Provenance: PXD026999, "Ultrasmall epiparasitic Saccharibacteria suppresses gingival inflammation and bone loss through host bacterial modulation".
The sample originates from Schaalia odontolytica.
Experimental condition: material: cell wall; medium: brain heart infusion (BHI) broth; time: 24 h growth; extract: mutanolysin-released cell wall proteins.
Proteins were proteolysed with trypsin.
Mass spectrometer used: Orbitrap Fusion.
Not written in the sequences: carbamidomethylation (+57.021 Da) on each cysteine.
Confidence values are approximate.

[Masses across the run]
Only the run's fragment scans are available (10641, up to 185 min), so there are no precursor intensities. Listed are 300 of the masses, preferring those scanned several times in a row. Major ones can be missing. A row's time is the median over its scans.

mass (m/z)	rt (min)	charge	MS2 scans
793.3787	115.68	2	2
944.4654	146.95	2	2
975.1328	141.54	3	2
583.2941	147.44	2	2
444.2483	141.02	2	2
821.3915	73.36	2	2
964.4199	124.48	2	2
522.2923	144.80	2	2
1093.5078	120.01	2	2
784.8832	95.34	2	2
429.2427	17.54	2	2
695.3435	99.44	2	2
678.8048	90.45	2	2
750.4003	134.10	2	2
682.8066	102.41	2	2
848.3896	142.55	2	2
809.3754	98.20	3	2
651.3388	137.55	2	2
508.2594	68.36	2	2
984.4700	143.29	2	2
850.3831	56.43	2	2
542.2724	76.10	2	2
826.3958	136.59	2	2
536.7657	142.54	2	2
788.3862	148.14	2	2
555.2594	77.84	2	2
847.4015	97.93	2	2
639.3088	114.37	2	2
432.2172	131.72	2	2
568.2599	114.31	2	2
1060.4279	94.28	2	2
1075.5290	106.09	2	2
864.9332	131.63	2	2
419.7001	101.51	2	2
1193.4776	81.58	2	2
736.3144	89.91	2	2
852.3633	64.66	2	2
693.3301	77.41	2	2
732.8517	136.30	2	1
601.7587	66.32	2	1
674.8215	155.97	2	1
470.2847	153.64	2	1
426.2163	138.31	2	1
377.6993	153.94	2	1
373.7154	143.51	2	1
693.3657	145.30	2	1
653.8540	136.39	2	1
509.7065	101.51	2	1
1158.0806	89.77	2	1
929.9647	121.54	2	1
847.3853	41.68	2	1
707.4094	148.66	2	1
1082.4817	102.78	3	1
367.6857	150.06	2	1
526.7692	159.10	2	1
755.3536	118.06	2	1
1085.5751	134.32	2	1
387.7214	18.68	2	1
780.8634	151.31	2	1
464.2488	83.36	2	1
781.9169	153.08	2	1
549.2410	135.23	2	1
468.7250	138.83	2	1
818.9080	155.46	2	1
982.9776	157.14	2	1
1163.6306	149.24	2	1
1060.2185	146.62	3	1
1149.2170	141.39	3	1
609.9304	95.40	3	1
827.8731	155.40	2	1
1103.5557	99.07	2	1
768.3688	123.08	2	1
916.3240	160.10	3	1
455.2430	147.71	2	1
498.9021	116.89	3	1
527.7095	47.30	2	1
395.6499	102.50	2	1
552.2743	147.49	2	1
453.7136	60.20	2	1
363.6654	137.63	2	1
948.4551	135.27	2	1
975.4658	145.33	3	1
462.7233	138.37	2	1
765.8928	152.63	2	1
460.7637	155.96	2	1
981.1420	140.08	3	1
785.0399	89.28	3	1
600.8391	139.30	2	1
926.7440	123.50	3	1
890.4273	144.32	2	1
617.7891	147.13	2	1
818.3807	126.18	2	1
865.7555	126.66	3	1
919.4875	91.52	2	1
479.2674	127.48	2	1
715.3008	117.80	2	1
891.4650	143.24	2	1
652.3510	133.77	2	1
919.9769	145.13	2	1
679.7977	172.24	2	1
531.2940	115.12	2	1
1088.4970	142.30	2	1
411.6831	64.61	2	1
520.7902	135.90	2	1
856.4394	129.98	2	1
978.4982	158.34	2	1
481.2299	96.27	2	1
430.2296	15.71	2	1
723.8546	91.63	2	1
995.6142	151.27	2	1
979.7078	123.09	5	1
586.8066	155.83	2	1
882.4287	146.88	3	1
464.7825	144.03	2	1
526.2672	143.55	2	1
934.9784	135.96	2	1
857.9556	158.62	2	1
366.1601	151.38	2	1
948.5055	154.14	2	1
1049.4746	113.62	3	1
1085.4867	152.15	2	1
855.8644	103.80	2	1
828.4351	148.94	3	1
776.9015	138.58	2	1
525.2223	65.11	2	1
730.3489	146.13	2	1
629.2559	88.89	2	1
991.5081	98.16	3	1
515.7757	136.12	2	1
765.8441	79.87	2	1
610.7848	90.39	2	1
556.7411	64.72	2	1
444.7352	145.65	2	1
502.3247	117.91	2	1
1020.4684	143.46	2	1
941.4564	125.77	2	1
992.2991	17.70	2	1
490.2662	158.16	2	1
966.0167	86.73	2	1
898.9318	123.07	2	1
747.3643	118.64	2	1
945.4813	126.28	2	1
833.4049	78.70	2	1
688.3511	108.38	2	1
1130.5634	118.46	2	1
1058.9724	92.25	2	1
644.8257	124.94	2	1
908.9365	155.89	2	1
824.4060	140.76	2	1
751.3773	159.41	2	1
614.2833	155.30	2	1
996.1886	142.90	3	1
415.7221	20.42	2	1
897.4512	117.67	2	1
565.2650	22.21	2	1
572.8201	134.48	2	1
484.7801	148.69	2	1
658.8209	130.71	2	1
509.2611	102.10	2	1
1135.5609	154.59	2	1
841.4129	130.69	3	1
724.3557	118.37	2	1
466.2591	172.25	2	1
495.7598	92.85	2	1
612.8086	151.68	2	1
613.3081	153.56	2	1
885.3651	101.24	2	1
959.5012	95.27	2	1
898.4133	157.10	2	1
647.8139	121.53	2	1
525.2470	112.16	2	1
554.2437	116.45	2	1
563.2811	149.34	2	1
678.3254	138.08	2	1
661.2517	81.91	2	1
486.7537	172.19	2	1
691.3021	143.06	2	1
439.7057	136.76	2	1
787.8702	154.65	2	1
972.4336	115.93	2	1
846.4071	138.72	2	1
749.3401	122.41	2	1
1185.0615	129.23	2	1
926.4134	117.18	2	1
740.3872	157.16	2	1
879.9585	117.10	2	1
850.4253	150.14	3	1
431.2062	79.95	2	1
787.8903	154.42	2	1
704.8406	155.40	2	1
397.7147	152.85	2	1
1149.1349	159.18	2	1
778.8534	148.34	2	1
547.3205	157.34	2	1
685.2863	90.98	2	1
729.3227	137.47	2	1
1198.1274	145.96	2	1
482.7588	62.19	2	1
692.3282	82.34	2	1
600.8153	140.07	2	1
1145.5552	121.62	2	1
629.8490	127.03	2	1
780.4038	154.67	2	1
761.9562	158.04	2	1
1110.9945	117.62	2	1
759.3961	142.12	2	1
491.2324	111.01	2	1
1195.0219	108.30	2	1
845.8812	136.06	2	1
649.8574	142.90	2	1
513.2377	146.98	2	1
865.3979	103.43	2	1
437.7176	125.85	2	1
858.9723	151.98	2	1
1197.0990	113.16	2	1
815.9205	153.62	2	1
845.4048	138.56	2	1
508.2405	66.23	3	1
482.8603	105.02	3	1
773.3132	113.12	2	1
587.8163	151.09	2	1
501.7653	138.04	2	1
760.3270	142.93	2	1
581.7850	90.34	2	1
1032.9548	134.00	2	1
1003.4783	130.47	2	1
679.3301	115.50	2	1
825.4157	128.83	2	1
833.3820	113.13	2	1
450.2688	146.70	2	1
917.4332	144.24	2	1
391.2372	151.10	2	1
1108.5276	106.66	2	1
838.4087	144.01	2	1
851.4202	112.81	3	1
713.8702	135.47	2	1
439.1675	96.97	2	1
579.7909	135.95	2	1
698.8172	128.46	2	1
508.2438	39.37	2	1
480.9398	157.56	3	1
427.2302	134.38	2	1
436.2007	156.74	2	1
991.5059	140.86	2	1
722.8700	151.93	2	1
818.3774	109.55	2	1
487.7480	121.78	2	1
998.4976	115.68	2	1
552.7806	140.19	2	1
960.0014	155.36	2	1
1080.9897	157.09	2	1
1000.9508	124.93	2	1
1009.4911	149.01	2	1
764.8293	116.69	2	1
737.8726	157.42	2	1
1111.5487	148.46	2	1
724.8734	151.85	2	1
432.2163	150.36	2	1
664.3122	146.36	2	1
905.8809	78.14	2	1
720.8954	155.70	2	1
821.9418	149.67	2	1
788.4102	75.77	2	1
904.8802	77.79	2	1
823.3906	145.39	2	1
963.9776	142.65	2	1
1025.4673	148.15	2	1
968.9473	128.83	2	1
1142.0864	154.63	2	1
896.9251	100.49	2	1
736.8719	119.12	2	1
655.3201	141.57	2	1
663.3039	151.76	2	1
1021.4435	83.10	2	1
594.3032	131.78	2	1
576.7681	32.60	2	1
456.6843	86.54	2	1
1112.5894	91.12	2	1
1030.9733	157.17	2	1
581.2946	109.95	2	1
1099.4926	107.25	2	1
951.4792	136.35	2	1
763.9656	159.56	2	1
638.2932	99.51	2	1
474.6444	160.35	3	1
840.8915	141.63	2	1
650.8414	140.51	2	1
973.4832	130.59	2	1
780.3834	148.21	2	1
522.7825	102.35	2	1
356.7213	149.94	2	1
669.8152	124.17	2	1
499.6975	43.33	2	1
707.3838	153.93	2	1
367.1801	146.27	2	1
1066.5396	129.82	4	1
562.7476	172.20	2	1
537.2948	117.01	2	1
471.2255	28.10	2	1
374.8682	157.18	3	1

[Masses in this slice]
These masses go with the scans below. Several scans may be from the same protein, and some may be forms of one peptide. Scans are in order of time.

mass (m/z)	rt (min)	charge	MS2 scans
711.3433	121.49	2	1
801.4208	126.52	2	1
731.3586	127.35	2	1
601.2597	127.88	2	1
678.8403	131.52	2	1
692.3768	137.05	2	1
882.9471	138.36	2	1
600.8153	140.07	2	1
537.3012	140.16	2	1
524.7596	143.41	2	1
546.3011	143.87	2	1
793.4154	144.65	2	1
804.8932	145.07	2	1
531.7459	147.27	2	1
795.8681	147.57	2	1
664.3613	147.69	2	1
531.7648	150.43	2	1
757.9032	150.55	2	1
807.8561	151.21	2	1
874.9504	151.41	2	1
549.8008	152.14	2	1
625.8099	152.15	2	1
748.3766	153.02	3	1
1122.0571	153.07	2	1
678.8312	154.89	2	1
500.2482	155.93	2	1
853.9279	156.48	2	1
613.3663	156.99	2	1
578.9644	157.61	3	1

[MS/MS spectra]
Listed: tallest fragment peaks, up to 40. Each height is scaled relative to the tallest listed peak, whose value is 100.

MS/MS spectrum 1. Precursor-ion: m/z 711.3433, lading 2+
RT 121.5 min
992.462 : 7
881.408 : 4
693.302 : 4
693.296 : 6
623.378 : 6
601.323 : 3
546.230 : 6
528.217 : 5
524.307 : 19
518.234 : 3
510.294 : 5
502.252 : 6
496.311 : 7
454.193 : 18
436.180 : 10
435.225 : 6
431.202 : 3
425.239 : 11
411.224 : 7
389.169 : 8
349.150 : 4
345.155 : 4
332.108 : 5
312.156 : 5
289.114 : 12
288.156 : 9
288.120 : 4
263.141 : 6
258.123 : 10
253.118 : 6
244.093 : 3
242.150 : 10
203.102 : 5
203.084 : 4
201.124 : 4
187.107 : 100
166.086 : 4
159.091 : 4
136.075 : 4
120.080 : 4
Ion assignments:
m/z 120.080: immonium F
m/z 187.107: y2
m/z 203.102: b2
m/z 288.120: int. TGE
m/z 288.156: y3
m/z 389.169: b4
m/z 502.252: b5
m/z 601.323: b6
m/z 992.462: b9
Interpretation: TTGEIVFDEAATPA - 0.99
Source protein: Phage tail protein (APY09_09340, A0A0V8RPT2)

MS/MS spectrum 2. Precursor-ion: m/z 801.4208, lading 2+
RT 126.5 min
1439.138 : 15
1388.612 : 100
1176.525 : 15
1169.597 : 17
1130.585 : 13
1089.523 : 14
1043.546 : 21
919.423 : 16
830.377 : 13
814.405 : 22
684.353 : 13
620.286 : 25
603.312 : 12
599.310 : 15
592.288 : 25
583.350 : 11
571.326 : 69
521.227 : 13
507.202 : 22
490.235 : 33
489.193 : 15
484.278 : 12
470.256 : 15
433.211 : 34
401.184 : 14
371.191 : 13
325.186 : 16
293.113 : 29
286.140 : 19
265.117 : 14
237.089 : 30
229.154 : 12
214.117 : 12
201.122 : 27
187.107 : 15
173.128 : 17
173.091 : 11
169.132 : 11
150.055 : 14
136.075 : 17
Ion assignments:
m/z 173.091: y2-CH4SO
m/z 173.128: a2
m/z 201.122: b2
m/z 237.089: y2
m/z 286.140: int. DLG
m/z 401.184: int. GPVM(ox)
m/z 433.211: y4
m/z 490.235: y5
m/z 603.312: y6
m/z 919.423: y10
m/z 1089.523: y12
m/z 1169.597: b13
Interpretation: TVVNVGIGGSDLGPVM(ox)A - 0.70
Source protein: Glucose-6-phosphate isomerase (pgi, A0A0V8RXU3), if the peptide is right

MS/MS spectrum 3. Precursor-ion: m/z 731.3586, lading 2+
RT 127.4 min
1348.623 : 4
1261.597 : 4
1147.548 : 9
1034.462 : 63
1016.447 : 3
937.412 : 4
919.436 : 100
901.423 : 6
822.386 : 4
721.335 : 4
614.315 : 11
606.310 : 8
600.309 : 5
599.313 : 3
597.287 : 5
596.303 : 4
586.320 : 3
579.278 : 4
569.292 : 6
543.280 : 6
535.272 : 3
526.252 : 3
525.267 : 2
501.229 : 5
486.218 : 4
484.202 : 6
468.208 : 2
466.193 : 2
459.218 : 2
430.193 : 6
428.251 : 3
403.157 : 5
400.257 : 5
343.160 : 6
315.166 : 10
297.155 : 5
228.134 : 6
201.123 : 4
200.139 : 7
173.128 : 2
Ion assignments:
m/z 173.128: a2
m/z 200.139: int. NI-CO
m/z 201.123: b2
m/z 228.134: int. NI
m/z 297.155: b3-H2O
m/z 315.166: b3
m/z 343.160: int. NID
m/z 400.257: a4
m/z 428.251: b4
m/z 430.193: int. SNID
m/z 525.267: b5-H2O
m/z 526.252: b5-NH3
m/z 535.272: y5
m/z 543.280: b5
m/z 606.310: y6
m/z 721.335: y7
m/z 822.386: y8
m/z 901.423: y9-H2O
m/z 919.436: y9
m/z 1016.447: y10-H2O
m/z 1034.462: y10
m/z 1147.548: y11
m/z 1261.597: y12
m/z 1348.623: y13
Interpretation: ISNIDPTDAGETTK - 0.99
Source protein: Glucose-6-phosphate isomerase (pgi, A0A0V8RXU3)

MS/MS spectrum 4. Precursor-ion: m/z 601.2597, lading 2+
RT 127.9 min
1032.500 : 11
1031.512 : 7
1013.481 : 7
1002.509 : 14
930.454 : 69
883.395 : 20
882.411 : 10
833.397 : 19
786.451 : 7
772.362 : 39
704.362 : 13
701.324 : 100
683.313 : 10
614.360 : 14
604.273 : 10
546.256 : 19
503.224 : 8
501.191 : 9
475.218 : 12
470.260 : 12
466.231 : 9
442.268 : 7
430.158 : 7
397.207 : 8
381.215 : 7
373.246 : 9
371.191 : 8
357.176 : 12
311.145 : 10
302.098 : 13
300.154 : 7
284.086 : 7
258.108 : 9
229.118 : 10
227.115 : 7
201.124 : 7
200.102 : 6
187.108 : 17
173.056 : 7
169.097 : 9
Ion assignments:
m/z 169.097: int. AP
m/z 173.056: b2
m/z 200.102: int. QA
m/z 227.115: y2
m/z 258.108: int. EQ
m/z 284.086: b3-H2O
m/z 302.098: b3
m/z 430.158: b4
m/z 475.218: int. PTFE
m/z 501.191: b5
m/z 503.224: y4
m/z 546.256: int. PTFEA
m/z 604.273: y5
m/z 683.313: y6-H2O
m/z 701.324: y6
m/z 772.362: y7
m/z 882.411: y8-H2O
m/z 883.395: y8-NH3
Interpretation: DGEQAPTFEAH - 0.99
Source protein: tRNA-(Ms[2]io[6]A)-hydroxylase (APY09_05330, A0A0V8RSH0)

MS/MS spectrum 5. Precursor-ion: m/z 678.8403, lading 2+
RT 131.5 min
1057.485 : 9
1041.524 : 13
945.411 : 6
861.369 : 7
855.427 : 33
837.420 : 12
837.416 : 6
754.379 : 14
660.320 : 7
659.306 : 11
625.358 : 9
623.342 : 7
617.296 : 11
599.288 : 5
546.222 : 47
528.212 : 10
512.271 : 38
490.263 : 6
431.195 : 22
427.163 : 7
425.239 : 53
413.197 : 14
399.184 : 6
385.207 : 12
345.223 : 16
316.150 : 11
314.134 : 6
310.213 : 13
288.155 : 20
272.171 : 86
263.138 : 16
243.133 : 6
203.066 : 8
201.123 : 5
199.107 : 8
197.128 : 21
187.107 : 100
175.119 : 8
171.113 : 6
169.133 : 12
Ion assignments:
m/z 187.107: y2
m/z 203.066: b2
m/z 288.155: y3
m/z 310.213: int. IPV
m/z 314.134: int. DPT
m/z 316.150: b3
m/z 425.239: int. DIPV
m/z 431.195: int. PTMT
m/z 512.271: b5
m/z 599.288: y6-H2O
m/z 617.296: y6
m/z 623.342: int. PVIDPT
m/z 625.358: b6
m/z 1041.524: y10
Interpretation: SDIPVIDPTMTPA - 0.99
Source protein: Glucose-6-phosphate isomerase (pgi, A0A0V8RXU3)

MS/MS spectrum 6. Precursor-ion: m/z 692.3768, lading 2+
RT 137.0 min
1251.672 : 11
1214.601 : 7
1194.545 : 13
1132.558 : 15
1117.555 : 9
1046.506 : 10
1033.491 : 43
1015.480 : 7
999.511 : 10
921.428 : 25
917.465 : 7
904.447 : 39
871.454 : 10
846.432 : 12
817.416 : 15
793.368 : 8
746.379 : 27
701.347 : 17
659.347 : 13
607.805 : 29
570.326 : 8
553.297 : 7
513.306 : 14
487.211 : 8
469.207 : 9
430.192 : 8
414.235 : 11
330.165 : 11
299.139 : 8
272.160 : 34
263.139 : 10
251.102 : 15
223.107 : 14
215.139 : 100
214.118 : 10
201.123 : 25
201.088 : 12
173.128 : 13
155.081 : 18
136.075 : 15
Ion assignments:
m/z 173.128: a2
m/z 201.123: b2
m/z 215.139: y2
m/z 272.160: y3
m/z 414.235: b4
m/z 513.306: b5
m/z 553.297: b6-NH3
m/z 570.326: b6
m/z 701.347: y8
m/z 871.454: y10
m/z 999.511: b11
Interpretation: TVVNVGIGGSDLGPV - 0.99
Source protein: Glucose-6-phosphate isomerase (pgi, A0A0V8RXU3)

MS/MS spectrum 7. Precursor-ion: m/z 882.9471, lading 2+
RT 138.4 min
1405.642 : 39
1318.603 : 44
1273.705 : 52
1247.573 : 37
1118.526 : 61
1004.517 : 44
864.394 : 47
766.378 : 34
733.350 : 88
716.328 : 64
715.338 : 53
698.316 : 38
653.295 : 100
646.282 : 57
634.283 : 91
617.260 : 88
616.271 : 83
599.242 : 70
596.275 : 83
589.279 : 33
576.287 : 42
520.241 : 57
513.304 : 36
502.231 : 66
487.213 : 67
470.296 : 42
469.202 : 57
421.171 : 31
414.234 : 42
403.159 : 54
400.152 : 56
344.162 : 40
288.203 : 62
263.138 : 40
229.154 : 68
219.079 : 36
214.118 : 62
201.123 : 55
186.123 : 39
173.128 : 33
Compared with scan 6, this peptide measures about 381.14 Da heavier. Recurring here: scan 6's b2, b4 and b5. Shifted by that mass: that scan's y2 to 596.275 (y5 here), y3 to 653.295 (y6 here).
Ion assignments:
m/z 173.128: a2
m/z 201.123: b2
m/z 344.162: int. PVM(ox)
m/z 400.152: y3
m/z 414.234: b4
m/z 513.304: b5
m/z 596.275: y5
m/z 653.295: y6
m/z 766.378: y7
Interpretation: TVVNVGIGGSDLGPVM(ox)AY - 0.90
Source protein: Glucose-6-phosphate isomerase (pgi, A0A0V8RXU3)

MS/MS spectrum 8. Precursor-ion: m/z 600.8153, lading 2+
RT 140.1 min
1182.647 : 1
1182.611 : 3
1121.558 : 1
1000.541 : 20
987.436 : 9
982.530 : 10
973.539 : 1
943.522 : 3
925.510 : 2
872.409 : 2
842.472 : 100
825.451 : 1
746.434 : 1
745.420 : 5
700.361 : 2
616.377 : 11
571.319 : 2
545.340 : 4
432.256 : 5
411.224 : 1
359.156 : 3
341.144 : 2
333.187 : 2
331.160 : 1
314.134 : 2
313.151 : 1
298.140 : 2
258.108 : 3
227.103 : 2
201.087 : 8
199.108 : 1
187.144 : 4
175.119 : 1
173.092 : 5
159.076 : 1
Ion assignments:
m/z 159.076: int. GT
m/z 173.092: a2
m/z 175.119: y1
m/z 199.108: int. TP
m/z 201.087: b2
m/z 227.103: int. PE
m/z 258.108: b3
m/z 298.140: int. PEA
m/z 331.160: a4
m/z 333.187: y3
m/z 341.144: b4-H2O
m/z 359.156: b4
m/z 411.224: int. PEAI
m/z 432.256: y4
m/z 545.340: y5
m/z 616.377: y6
m/z 745.420: y7
m/z 825.451: y8-NH3
m/z 842.472: y8
m/z 925.510: y9-H2O
m/z 943.522: y9
m/z 982.530: y10-H2O
m/z 1000.541: y10
Interpretation: AEGTPEAIVSAR - 0.99
Source protein: Glucose-6-phosphate isomerase (pgi, A0A0V8RXU3)

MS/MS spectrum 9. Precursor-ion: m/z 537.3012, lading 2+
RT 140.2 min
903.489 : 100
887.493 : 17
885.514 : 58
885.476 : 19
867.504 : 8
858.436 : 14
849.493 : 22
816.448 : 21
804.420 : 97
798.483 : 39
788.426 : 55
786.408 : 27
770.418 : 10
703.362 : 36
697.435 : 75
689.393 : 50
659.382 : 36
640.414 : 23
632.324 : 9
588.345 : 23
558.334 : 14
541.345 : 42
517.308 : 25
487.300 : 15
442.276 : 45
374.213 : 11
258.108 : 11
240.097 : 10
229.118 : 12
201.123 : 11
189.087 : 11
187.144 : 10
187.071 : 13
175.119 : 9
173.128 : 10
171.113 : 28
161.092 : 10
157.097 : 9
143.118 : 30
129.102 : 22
Ion assignments:
m/z 143.118: a2
m/z 171.113: b2
m/z 175.119: y1
m/z 517.308: y5
m/z 588.345: y6
m/z 689.393: y7
m/z 804.420: y8
m/z 885.476: y9-H2O
m/z 903.489: y9
Interpretation: AVVDTATGAIR - 0.99
Source protein: Maltose/maltodextrin transport system permease protein (APY09_06050, A0A0V8RSE6)

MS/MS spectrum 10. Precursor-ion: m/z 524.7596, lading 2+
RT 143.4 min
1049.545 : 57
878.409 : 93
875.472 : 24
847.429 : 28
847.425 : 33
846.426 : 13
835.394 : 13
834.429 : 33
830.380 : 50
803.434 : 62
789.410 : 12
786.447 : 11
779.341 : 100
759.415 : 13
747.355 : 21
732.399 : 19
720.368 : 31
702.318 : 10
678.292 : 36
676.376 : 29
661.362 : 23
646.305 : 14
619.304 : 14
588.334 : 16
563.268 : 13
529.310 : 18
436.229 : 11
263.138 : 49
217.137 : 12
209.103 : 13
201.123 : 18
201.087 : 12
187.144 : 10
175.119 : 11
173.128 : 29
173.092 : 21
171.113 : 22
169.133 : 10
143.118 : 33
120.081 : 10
Ion assignments:
m/z 143.118: a2
m/z 171.113: b2
m/z 563.268: y5
m/z 678.292: y6
m/z 779.341: y7
m/z 878.409: y8
Interpretation: GIVTDEASEK - 0.70
Source protein: Glucose-6-phosphate isomerase (pgi, A0A0V8RXU3), if the peptide is right

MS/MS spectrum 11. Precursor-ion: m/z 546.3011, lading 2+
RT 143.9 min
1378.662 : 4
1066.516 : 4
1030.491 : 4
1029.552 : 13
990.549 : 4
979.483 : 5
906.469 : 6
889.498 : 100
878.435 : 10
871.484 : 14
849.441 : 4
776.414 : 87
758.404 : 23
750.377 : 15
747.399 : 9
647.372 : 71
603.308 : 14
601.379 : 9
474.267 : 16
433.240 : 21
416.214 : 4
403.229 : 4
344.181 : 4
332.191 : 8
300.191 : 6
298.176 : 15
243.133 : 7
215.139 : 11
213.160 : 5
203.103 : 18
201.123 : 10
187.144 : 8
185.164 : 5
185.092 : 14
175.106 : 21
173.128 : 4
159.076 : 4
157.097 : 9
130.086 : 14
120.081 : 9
Ion assignments:
m/z 130.086: y1-NH3
m/z 175.106: a2
m/z 185.092: b2-H2O
m/z 187.144: int. TL-CO
m/z 201.123: y2-NH3
m/z 203.103: b2
m/z 215.139: int. TL
m/z 243.133: int. LE
m/z 298.176: b3-H2O
m/z 332.191: y3
m/z 344.181: int. TLE
m/z 416.214: y4-NH3
m/z 433.240: y4
m/z 647.372: y6
m/z 758.404: y7-H2O
m/z 776.414: y7
m/z 871.484: y8-H2O
m/z 889.498: y8
m/z 990.549: y9
Interpretation: TTLETITNAK - 0.99
Source protein: Glucose-6-phosphate isomerase (pgi, A0A0V8RXU3)

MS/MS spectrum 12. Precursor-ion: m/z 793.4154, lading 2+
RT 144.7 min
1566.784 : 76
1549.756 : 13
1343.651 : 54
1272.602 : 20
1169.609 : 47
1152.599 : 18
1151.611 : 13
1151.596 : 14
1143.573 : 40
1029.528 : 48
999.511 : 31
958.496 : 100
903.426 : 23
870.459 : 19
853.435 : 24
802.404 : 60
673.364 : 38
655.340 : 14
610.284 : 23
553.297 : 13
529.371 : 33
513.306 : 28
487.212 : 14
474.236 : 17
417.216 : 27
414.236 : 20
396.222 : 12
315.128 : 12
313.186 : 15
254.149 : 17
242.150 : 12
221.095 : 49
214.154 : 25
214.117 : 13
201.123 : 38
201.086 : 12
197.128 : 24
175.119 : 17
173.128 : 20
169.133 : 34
Against scan 6, this peptide measures about 202.08 Da heavier. Recurring here: that scan's b2, b4, b5 and b11. Moved by the same mass: scan 6's y2 to 417.216 (y4 here), y3 to 474.236 (y5 here), y8 to 903.426 (y10 here).
Ion assignments:
m/z 173.128: a2
m/z 201.123: b2
m/z 221.095: y2
m/z 254.149: int. GPV
m/z 313.186: int. VVN
m/z 396.222: b4-H2O
m/z 414.236: b4
m/z 417.216: y4
m/z 474.236: y5
m/z 513.306: b5
m/z 553.297: b6-NH3
m/z 903.426: y10
m/z 999.511: b11
m/z 1151.611: b13-H2O
m/z 1152.599: b13-NH3
m/z 1169.609: b13
Interpretation: TVVNVGIGGSDLGPVMA - 0.99
Source protein: Glucose-6-phosphate isomerase (pgi, A0A0V8RXU3)

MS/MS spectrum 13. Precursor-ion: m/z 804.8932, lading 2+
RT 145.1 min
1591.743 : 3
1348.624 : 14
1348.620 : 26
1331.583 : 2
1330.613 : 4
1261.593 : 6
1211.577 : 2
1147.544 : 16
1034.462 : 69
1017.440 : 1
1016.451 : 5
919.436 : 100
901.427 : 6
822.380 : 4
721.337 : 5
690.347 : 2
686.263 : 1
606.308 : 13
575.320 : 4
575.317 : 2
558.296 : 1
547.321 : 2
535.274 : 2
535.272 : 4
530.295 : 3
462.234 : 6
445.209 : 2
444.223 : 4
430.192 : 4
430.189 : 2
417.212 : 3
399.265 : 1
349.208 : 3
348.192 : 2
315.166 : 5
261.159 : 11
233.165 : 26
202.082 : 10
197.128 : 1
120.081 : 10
Relative to scan 3, this peptide measures about 147.07 Da heavier. Recurring here: that scan's y6, y7, y8, y9, y10, y11, y12 and y13. Moved by the same mass: scan 3's b2 to 348.192 (b3 here), b3 to 462.234 (b4 here), b4 to 575.320 (b5 here), b5 to 690.347 (b6 here).
Ion assignments:
m/z 120.081: immonium F
m/z 202.082: int. SN
m/z 233.165: a2
m/z 261.159: b2
m/z 315.166: int. ISN
m/z 348.192: b3
m/z 349.208: y3
m/z 430.192: int. SNID
m/z 444.223: b4-H2O
m/z 445.209: b4-NH3
m/z 462.234: b4
m/z 535.272: y5
m/z 547.321: a5
m/z 558.296: b5-NH3
m/z 575.320: b5
m/z 606.308: y6
m/z 690.347: b6
m/z 721.337: y7
m/z 822.380: y8
m/z 901.427: y9-H2O
m/z 919.436: y9
m/z 1016.451: y10-H2O
m/z 1017.440: y10-NH3
m/z 1034.462: y10
m/z 1147.544: y11
m/z 1261.593: y12
m/z 1330.613: y13-H2O
m/z 1331.583: y13-NH3
m/z 1348.624: y13
Interpretation: FISNIDPTDAGETTK - 0.99
Source protein: Glucose-6-phosphate isomerase (pgi, A0A0V8RXU3)

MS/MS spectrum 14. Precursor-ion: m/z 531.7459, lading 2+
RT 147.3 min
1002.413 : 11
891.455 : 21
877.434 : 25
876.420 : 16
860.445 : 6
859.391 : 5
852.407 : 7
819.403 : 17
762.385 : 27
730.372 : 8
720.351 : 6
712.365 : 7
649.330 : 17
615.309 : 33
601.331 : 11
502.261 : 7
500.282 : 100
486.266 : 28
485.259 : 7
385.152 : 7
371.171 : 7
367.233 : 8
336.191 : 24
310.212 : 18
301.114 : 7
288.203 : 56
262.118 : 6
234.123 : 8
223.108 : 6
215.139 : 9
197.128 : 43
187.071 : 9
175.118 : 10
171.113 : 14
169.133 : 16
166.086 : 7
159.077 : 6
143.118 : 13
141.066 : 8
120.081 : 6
Ion assignments:
m/z 120.081: immonium F
m/z 159.077: a2
m/z 175.118: y1
m/z 187.071: b2
m/z 234.123: int. NF-CO
m/z 262.118: int. NF
m/z 288.203: y2
m/z 301.114: b3
m/z 500.282: y4
m/z 615.309: y5
m/z 859.391: y7-NH3
m/z 876.420: y7
Interpretation: ADNFDPDLR - 0.99
Source protein: Glucose-6-phosphate isomerase (pgi, A0A0V8RXU3)

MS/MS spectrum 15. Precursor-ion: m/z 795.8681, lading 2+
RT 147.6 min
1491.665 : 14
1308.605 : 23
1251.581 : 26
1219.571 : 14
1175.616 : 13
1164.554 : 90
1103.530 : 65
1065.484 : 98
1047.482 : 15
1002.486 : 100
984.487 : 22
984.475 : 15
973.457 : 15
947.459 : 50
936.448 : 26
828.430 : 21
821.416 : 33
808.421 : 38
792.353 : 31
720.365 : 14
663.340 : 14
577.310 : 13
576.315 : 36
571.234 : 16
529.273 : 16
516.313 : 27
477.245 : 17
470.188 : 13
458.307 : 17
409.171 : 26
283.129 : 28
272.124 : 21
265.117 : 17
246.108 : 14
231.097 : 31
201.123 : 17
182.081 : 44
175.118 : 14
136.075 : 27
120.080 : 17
Ion assignments:
m/z 136.075: immonium Y
m/z 182.081: y1
m/z 231.097: int. ET
m/z 246.108: int. SGT
m/z 265.117: y2-H2O
m/z 272.124: b3
m/z 283.129: y2
m/z 409.171: y4-H2O
m/z 470.188: b5-H2O
m/z 477.245: int. PLHE
m/z 571.234: b6-H2O
m/z 576.315: int. PLHEV
m/z 792.353: y7
m/z 936.448: b9
m/z 984.475: y9-H2O
m/z 1002.486: y9
m/z 1047.482: b10-H2O
m/z 1065.484: b10
m/z 1103.530: y10
m/z 1164.554: b11
m/z 1251.581: b12
m/z 1308.605: b13
m/z 1491.665: y14
Interpretation: VGDSETPLHEVSGTY - 0.99
Source protein: Maltose/maltodextrin transport system permease protein (APY09_06050, A0A0V8RSE6)

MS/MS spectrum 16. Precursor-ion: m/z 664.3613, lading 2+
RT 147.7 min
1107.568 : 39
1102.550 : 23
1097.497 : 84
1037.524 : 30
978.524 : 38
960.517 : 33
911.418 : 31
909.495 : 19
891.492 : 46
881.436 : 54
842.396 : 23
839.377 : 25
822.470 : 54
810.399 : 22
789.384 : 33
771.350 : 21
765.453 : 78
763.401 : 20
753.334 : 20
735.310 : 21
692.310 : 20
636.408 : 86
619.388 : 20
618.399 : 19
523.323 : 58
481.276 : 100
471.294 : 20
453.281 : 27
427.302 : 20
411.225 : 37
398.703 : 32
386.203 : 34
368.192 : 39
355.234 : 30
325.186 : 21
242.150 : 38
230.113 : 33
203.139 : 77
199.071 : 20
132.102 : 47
Ion assignments:
m/z 132.102: y1
m/z 203.139: y2
m/z 242.150: b2
m/z 355.234: b3
m/z 411.225: int. PAIE
m/z 523.323: b5
m/z 618.399: b6-H2O
m/z 636.408: b6
m/z 692.310: y7
m/z 765.453: b7
m/z 822.470: b8
m/z 891.492: b9-H2O
m/z 909.495: b9
m/z 978.524: b10-H2O
m/z 1107.568: b11-H2O
Interpretation: QILPAIEGSSEAL - 0.99
Source protein: Glucose-6-phosphate isomerase (pgi, A0A0V8RXU3)

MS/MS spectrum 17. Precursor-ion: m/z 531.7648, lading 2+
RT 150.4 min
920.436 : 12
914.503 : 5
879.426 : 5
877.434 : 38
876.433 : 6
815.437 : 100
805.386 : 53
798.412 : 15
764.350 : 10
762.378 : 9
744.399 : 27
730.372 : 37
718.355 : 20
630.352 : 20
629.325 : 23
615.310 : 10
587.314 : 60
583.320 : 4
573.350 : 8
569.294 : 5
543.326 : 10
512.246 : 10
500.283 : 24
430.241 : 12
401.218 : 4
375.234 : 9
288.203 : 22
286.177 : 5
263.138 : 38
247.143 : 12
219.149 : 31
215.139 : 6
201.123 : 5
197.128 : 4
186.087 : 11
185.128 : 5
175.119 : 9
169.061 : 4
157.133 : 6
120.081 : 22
Ion assignments:
m/z 175.119: y1
m/z 375.234: y3
m/z 587.314: y5
m/z 718.355: y6
m/z 805.386: y7
Interpretation: SGLSMPDLSR - 0.99
Source protein: Uncharacterized protein (APY09_02540, A0A0V8RYW9)

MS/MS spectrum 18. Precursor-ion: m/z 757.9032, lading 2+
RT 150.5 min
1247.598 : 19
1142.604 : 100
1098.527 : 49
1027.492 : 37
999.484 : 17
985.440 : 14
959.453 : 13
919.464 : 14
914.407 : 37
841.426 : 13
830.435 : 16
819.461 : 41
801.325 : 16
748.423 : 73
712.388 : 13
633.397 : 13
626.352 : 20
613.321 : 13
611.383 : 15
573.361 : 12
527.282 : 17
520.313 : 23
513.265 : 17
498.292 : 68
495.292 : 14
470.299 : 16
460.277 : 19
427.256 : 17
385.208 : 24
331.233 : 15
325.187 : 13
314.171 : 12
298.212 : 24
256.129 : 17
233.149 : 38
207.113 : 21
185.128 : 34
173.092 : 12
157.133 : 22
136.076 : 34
Ion assignments:
m/z 173.092: b2
m/z 256.129: b3-H2O
m/z 331.233: y3
m/z 613.321: y7-H2O
m/z 999.484: b10
m/z 1142.604: y12
Interpretation: TATVPEAITDAGGALK - 0.25
Source protein: Phage tail protein (APY09_09340, A0A0V8RPT2), if the peptide is right

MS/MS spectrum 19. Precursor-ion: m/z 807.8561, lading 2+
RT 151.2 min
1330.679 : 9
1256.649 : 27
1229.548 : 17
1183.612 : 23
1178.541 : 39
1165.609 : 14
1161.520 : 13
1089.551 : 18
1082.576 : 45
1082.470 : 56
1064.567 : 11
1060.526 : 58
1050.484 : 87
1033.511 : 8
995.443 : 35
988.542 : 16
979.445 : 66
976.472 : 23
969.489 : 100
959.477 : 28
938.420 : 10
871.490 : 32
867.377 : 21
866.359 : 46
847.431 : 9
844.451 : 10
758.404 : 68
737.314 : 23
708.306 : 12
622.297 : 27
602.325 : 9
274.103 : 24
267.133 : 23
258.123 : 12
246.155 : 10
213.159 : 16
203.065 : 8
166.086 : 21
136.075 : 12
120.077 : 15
Ion assignments:
m/z 136.075: immonium Y
m/z 246.155: y2
m/z 708.306: y13++
m/z 867.377: y7
m/z 938.420: y8
m/z 995.443: y9
m/z 1082.470: y10
m/z 1229.548: y11
Interpretation: AAGDAFSGAYDDLDAR - 0.90
Source protein: tRNA-(Ms[2]io[6]A)-hydroxylase (APY09_05330, A0A0V8RSH0)

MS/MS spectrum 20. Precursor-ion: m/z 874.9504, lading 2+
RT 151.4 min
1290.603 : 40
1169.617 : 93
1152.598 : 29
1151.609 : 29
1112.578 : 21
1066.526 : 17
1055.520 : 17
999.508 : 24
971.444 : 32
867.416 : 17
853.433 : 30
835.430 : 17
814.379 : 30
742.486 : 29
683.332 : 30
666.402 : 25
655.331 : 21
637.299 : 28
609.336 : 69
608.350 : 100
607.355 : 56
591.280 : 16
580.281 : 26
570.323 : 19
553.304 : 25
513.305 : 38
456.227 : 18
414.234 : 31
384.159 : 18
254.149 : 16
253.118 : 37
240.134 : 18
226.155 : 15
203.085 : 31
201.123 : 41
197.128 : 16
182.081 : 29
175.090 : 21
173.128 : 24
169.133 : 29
Relative to scan 7, the neutral mass is about 15.99 Da lighter. Shared peaks include scan 7's b2, b4 and b5. Moved by the same mass: scan 7's y3 to 384.159, y5 to 580.281, y6 to 637.299.
Ion assignments:
m/z 169.133: int. PV-CO
m/z 173.128: a2
m/z 175.090: int. MA-CO
m/z 182.081: y1
m/z 197.128: int. PV
m/z 201.123: b2
m/z 203.085: int. MA
m/z 253.118: y2
m/z 254.149: int. GPV
m/z 384.159: y3
m/z 414.234: b4
m/z 513.305: b5
m/z 553.304: b6-NH3
m/z 570.323: b6
m/z 580.281: y5
m/z 637.299: y6
m/z 999.508: b11
m/z 1112.578: b12
m/z 1151.609: b13-H2O
m/z 1152.598: b13-NH3
m/z 1169.617: b13
Interpretation: TVVNVGIGGSDLGPVMAY - 0.99
Source protein: Glucose-6-phosphate isomerase (pgi, A0A0V8RXU3)

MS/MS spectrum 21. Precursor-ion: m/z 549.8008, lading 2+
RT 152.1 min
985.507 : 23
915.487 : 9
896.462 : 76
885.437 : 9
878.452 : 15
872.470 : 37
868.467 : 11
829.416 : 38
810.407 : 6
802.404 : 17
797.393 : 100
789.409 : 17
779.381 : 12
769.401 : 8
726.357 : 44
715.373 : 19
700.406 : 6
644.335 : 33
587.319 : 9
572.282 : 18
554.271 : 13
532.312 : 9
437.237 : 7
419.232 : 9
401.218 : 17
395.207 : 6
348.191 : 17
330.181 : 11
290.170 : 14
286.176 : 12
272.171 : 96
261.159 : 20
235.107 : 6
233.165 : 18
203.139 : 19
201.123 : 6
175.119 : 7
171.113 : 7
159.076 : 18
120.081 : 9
Ion assignments:
m/z 171.113: b2
m/z 175.119: y1
m/z 272.171: y2
m/z 587.319: y5
m/z 644.335: y6
m/z 715.373: y7
m/z 829.416: y8
m/z 985.507: y10
Interpretation: IGVNAGSLDPR - 0.99
Source protein: 4-hydroxy-3-methylbut-2-en-1-yl diphosphate synthase (flavodoxin) (ispG, A0A857ABM5)

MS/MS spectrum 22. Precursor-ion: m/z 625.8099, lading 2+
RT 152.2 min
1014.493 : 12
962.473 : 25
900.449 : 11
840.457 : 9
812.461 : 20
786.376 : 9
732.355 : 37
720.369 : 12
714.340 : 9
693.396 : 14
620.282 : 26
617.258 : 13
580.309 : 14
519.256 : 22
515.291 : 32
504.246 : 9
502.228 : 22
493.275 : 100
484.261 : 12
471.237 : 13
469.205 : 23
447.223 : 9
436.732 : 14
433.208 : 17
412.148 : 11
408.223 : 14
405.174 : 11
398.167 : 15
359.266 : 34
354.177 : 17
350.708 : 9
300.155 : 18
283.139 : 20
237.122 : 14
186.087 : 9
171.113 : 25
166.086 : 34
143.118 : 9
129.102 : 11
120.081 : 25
Ion assignments:
m/z 120.081: immonium F
m/z 143.118: a2
m/z 166.086: y1
m/z 171.113: b2
m/z 237.122: y2
m/z 283.139: int. PAN
m/z 300.155: b3
m/z 354.177: int. PANA
m/z 398.167: int. DPAN
m/z 405.174: y4-NH3
m/z 433.208: int. FGID
m/z 447.223: b4
m/z 502.228: y5-NH3
m/z 504.246: b5
m/z 519.256: y5
m/z 617.258: y6-NH3
m/z 714.340: b7-H2O
m/z 732.355: b7
m/z 786.376: y8-H2O
m/z 900.449: b9
m/z 1014.493: b10
Interpretation: VAEFGIDPANAF - 0.99
Source protein: Glucose-6-phosphate isomerase (pgi, A0A0V8RXU3)

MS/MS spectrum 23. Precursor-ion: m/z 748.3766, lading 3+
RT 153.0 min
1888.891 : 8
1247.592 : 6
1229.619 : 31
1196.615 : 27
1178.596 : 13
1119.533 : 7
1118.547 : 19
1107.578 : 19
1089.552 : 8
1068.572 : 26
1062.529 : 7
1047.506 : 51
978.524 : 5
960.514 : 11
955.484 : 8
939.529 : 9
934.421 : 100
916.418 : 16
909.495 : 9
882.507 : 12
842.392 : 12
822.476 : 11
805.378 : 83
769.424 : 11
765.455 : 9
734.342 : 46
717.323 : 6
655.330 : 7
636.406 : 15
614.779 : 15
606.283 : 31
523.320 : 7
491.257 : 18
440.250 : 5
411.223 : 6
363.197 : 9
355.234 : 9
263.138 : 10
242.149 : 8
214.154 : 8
Compared with scan 16, this peptide measures about 915.40 Da heavier. Shared peaks include that scan's b2, b3, b5, b6, b7, b8 and b9. Shifted by that mass: scan 16's y1 to 1047.506 (y9 here), y2 to 1118.547 (y10 here).
Ion assignments:
m/z 214.154: a2
m/z 242.149: b2
m/z 355.234: b3
m/z 363.197: y3
m/z 411.223: int. PAIE
m/z 491.257: y4
m/z 523.320: b5
m/z 606.283: y5
m/z 636.406: b6
m/z 717.323: y6-NH3
m/z 734.342: y6
m/z 765.455: b7
m/z 805.378: y7
m/z 822.476: b8
m/z 909.495: b9
m/z 916.418: y8-H2O
m/z 934.421: y8
m/z 978.524: b10-H2O
m/z 1047.506: y9
m/z 1107.578: b11-H2O
m/z 1118.547: y10
m/z 1178.596: b12-H2O
m/z 1196.615: b12
m/z 1247.592: y11
m/z 1888.891: y18
Interpretation: QILPAIEGSSEALEAQDQSTR - 0.99
Source protein: Glucose-6-phosphate isomerase (pgi, A0A0V8RXU3)

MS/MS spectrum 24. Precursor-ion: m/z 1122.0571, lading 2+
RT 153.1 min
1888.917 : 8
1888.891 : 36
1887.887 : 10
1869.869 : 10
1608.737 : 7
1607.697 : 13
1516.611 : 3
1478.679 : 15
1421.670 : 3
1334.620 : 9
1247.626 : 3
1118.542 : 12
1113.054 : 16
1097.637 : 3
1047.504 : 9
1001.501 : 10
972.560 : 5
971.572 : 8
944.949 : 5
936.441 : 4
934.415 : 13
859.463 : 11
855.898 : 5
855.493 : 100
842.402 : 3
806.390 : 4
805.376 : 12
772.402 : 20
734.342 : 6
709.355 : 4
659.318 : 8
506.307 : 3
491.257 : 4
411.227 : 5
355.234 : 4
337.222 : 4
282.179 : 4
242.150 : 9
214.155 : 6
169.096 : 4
The same neutral mass as scan 23, at another charge and at about the same time. Recurring here: that scan's b3, y4, y6, y7, y8, y9, y10 and y18.
Ion assignments:
m/z 169.096: int. PA
m/z 214.155: a2
m/z 242.150: b2
m/z 282.179: int. LPA
m/z 337.222: b3-H2O
m/z 355.234: b3
m/z 411.227: int. PAIE
m/z 491.257: y4
m/z 734.342: y6
m/z 805.376: y7
m/z 934.415: y8
m/z 936.441: y18-NH3++
m/z 944.949: y18++
m/z 1001.501: y19++
m/z 1047.504: y9
m/z 1113.054: parent-H2O++
m/z 1118.542: y10
m/z 1334.620: y12
m/z 1478.679: y14
m/z 1888.891: y18
Interpretation: QILPAIEGSSEALEAQDQSTR - 0.99
Source protein: Glucose-6-phosphate isomerase (pgi, A0A0V8RXU3)

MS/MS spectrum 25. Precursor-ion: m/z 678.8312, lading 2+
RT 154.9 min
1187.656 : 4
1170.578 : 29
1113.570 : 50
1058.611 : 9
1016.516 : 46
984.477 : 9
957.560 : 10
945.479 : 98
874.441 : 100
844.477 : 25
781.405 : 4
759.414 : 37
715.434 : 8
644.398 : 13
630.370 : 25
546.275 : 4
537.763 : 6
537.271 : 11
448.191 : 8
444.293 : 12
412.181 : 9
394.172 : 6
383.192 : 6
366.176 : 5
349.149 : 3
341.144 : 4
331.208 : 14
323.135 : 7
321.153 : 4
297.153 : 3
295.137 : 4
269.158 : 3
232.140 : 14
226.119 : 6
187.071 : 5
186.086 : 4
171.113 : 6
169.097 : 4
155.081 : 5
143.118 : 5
Ion assignments:
m/z 155.081: int. GP
m/z 169.097: int. PA
m/z 187.071: b2
m/z 226.119: int. GPA
m/z 232.140: y2
m/z 297.153: int. GPAA
m/z 323.135: b4-H2O
m/z 331.208: y3
m/z 341.144: b4
m/z 394.172: b5-H2O
m/z 412.181: b5
m/z 444.293: y4
m/z 630.370: y5
m/z 759.414: y6
m/z 874.441: y7
m/z 945.479: y8
m/z 1016.516: y9
m/z 1113.570: y10
m/z 1170.578: y11
Interpretation: ADGPAADEWIVGR - 0.99
Source protein: Phage tail protein (APY09_09340, A0A0V8RPT2)

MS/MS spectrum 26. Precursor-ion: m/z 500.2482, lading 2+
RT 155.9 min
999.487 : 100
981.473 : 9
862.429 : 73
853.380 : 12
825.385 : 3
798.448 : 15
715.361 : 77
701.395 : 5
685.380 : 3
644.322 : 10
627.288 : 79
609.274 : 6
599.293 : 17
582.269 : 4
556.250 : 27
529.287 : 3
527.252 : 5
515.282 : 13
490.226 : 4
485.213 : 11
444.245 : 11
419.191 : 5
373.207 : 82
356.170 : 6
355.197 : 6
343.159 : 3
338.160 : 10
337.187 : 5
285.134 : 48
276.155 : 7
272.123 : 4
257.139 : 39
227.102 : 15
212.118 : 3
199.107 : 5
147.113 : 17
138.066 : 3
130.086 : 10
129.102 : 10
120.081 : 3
Ion assignments:
m/z 120.081: immonium F
m/z 129.102: y1-H2O
m/z 130.086: y1-NH3
m/z 147.113: y1
m/z 199.107: int. PE-CO
m/z 227.102: int. PE
m/z 257.139: a2
m/z 272.123: int. AEA
m/z 276.155: y2
m/z 285.134: b2
m/z 338.160: b3-H2O
m/z 343.159: int. AEAA
m/z 355.197: y3-H2O
m/z 356.170: b3
m/z 373.207: y3
m/z 419.191: int. FAEA
m/z 444.245: y4
m/z 485.213: b4
m/z 515.282: y5
m/z 556.250: b5
m/z 599.293: a6
m/z 609.274: b6-H2O
m/z 627.288: b6
m/z 644.322: y6
m/z 715.361: y7
m/z 825.385: a8
m/z 853.380: b8
m/z 862.429: y8
m/z 999.487: parent
Interpretation: HFAEAAPEK - 0.99
Source protein: Glucose-6-phosphate isomerase (pgi, A0A0V8RXU3)

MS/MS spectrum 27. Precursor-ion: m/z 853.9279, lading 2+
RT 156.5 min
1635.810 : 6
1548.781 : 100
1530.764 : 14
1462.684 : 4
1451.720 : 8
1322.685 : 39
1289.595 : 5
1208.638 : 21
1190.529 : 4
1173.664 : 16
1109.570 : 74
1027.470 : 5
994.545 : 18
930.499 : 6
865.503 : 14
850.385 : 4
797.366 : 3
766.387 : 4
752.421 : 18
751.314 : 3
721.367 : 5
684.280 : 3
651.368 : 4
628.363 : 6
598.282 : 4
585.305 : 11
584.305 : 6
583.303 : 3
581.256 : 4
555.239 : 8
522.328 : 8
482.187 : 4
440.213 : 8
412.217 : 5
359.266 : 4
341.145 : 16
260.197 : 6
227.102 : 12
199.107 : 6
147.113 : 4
Ion assignments:
m/z 147.113: y1
m/z 199.107: int. PE-CO
m/z 227.102: int. PE
m/z 260.197: y2
m/z 341.145: int. PEN
m/z 359.266: y3
m/z 440.213: int. PENV
m/z 482.187: b5-NH3
m/z 522.328: y4
m/z 555.239: int. PENVD
m/z 581.256: b6-NH3
m/z 598.282: b6
m/z 651.368: y5
m/z 684.280: int. PENVDE
m/z 752.421: y6
m/z 865.503: y7
m/z 994.545: y8
m/z 1109.570: y9
m/z 1208.638: y10
m/z 1322.685: y11
m/z 1451.720: y12
m/z 1530.764: y13-H2O
m/z 1548.781: y13
m/z 1635.810: y14
Interpretation: ASPENVDEITEYVIK - 0.99
Source protein: tRNA-(Ms[2]io[6]A)-hydroxylase (APY09_05330, A0A0V8RSH0)

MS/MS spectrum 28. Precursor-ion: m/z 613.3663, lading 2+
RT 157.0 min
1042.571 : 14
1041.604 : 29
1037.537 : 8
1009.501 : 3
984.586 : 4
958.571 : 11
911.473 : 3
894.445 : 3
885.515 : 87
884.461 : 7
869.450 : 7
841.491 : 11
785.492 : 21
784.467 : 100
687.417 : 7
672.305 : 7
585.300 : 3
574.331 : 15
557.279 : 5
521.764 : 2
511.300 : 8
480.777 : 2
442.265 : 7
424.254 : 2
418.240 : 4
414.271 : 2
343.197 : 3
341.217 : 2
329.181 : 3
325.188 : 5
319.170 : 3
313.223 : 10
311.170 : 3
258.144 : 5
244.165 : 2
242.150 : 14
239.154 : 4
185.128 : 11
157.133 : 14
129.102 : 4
Ion assignments:
m/z 157.133: a2
m/z 185.128: b2
m/z 242.150: b3
m/z 258.144: int. GVT
m/z 313.223: a4
m/z 319.170: y3
m/z 341.217: b4
m/z 343.197: int. GVVS
m/z 414.271: a5
m/z 418.240: y4
m/z 424.254: b5-H2O
m/z 442.265: b5
m/z 574.331: y6
m/z 687.417: y7
m/z 784.467: y8
m/z 885.515: y9
m/z 984.586: y10
m/z 1041.604: y11
Interpretation: ALGVTPIGVVSGR - 0.99
Source protein: ABC transporter substrate-binding protein (FOC40_05740, A0A857A6H1)

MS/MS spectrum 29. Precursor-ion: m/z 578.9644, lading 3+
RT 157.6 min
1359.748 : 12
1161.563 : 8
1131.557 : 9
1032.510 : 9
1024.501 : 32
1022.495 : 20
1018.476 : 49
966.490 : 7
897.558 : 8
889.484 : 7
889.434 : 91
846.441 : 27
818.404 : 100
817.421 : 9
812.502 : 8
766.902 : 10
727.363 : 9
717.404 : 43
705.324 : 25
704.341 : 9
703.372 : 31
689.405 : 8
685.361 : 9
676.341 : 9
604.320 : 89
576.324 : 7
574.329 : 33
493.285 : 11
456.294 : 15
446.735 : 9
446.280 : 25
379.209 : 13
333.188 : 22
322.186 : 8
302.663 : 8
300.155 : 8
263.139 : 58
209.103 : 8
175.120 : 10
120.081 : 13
Ion assignments:
m/z 175.120: y1
m/z 209.103: b2
m/z 302.663: b6++
m/z 322.186: b3
m/z 333.188: y3
m/z 379.209: b4
m/z 574.329: y5
m/z 576.324: a6
m/z 604.320: b6
m/z 685.361: y6-H2O
m/z 689.405: a7
m/z 703.372: y6
m/z 717.404: b7
m/z 818.404: y7
m/z 846.441: b8
m/z 889.434: y8
m/z 1018.476: y9
m/z 1032.510: b10
m/z 1131.557: y10
m/z 1161.563: b11
Interpretation: AHLGPQIEADEQLSAR - 0.99
Source protein: tRNA-(Ms[2]io[6]A)-hydroxylase (APY09_05330, A0A0V8RSH0)

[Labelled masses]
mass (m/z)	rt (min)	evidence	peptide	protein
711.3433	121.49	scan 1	TTGEIVFDEAATPA	Phage tail protein (A0A0V8RPT2)
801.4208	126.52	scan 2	TVVNVGIGGSDLGPVM(ox)A (uncertain)	pgi, if the peptide is right
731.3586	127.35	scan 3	ISNIDPTDAGETTK	pgi
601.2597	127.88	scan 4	DGEQAPTFEAH	tRNA-(Ms[2]io[6]A)-hydroxylase (A0A0V8RSH0)
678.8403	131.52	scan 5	SDIPVIDPTMTPA	pgi
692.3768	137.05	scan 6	TVVNVGIGGSDLGPV	pgi
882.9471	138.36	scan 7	TVVNVGIGGSDLGPVM(ox)AY	pgi
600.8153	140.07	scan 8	AEGTPEAIVSAR	pgi
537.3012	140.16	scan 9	AVVDTATGAIR	Maltose/maltodextrin transport system permease protein (A0A0V8RSE6)
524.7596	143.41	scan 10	GIVTDEASEK (uncertain)	pgi, if the peptide is right
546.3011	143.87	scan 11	TTLETITNAK	pgi
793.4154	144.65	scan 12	TVVNVGIGGSDLGPVMA	pgi
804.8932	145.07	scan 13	FISNIDPTDAGETTK	pgi
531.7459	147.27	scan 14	ADNFDPDLR	pgi
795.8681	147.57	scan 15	VGDSETPLHEVSGTY	Maltose/maltodextrin transport system permease protein (A0A0V8RSE6)
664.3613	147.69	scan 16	QILPAIEGSSEAL	pgi
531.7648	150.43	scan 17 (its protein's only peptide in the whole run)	SGLSMPDLSR	Uncharacterized protein (A0A0V8RYW9) (rests on one peptide)
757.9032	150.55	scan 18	TATVPEAITDAGGALK (only a guess)	Phage tail protein (A0A0V8RPT2), if the peptide is right
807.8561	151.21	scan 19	AAGDAFSGAYDDLDAR	tRNA-(Ms[2]io[6]A)-hydroxylase (A0A0V8RSH0)
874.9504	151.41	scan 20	TVVNVGIGGSDLGPVMAY	pgi
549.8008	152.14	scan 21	IGVNAGSLDPR	ispG
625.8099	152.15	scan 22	VAEFGIDPANAF	pgi
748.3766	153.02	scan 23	QILPAIEGSSEALEAQDQSTR	pgi
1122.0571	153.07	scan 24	QILPAIEGSSEALEAQDQSTR	pgi
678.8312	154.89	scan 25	ADGPAADEWIVGR	Phage tail protein (A0A0V8RPT2)
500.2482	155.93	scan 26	HFAEAAPEK	pgi
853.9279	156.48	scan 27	ASPENVDEITEYVIK	tRNA-(Ms[2]io[6]A)-hydroxylase (A0A0V8RSH0)
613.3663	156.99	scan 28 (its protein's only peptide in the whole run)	ALGVTPIGVVSGR	ABC transporter substrate-binding protein (A0A857A6H1) (rests on one peptide)
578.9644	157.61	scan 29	AHLGPQIEADEQLSAR	tRNA-(Ms[2]io[6]A)-hydroxylase (A0A0V8RSH0)

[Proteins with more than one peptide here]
- Scans 1 and 25: 2 peptides of Phage tail protein (APY09_09340, A0A0V8RPT2). These scans cover residues 123-136 and 147-159 of its 220 residues. Scan 18 may belong here too.
- Scans 3, 5, 6, 7, 8, 11, 12, 13, 14, 16, 20, 22, 23, 24 and 26: 13 peptides of Glucose-6-phosphate isomerase (pgi, A0A0V8RXU3). These scans cover residues 2-14, 22-30, 150-167, 182-196, 213-222, 262-273, 315-323, 458-469 and 527-547 of its 559 residues. Scans 2 and 10 may belong here too.
- Scans 4, 19, 27 and 29: 4 peptides of tRNA-(Ms[2]io[6]A)-hydroxylase (APY09_05330, A0A0V8RSH0). These scans cover residues 33-43, 73-88, 139-154 and 182-196 of its 209 residues.
- Scans 9 and 15: 2 peptides of Maltose/maltodextrin transport system permease protein (APY09_06050, A0A0V8RSE6). These scans cover residues 152-177 of its 530 residues.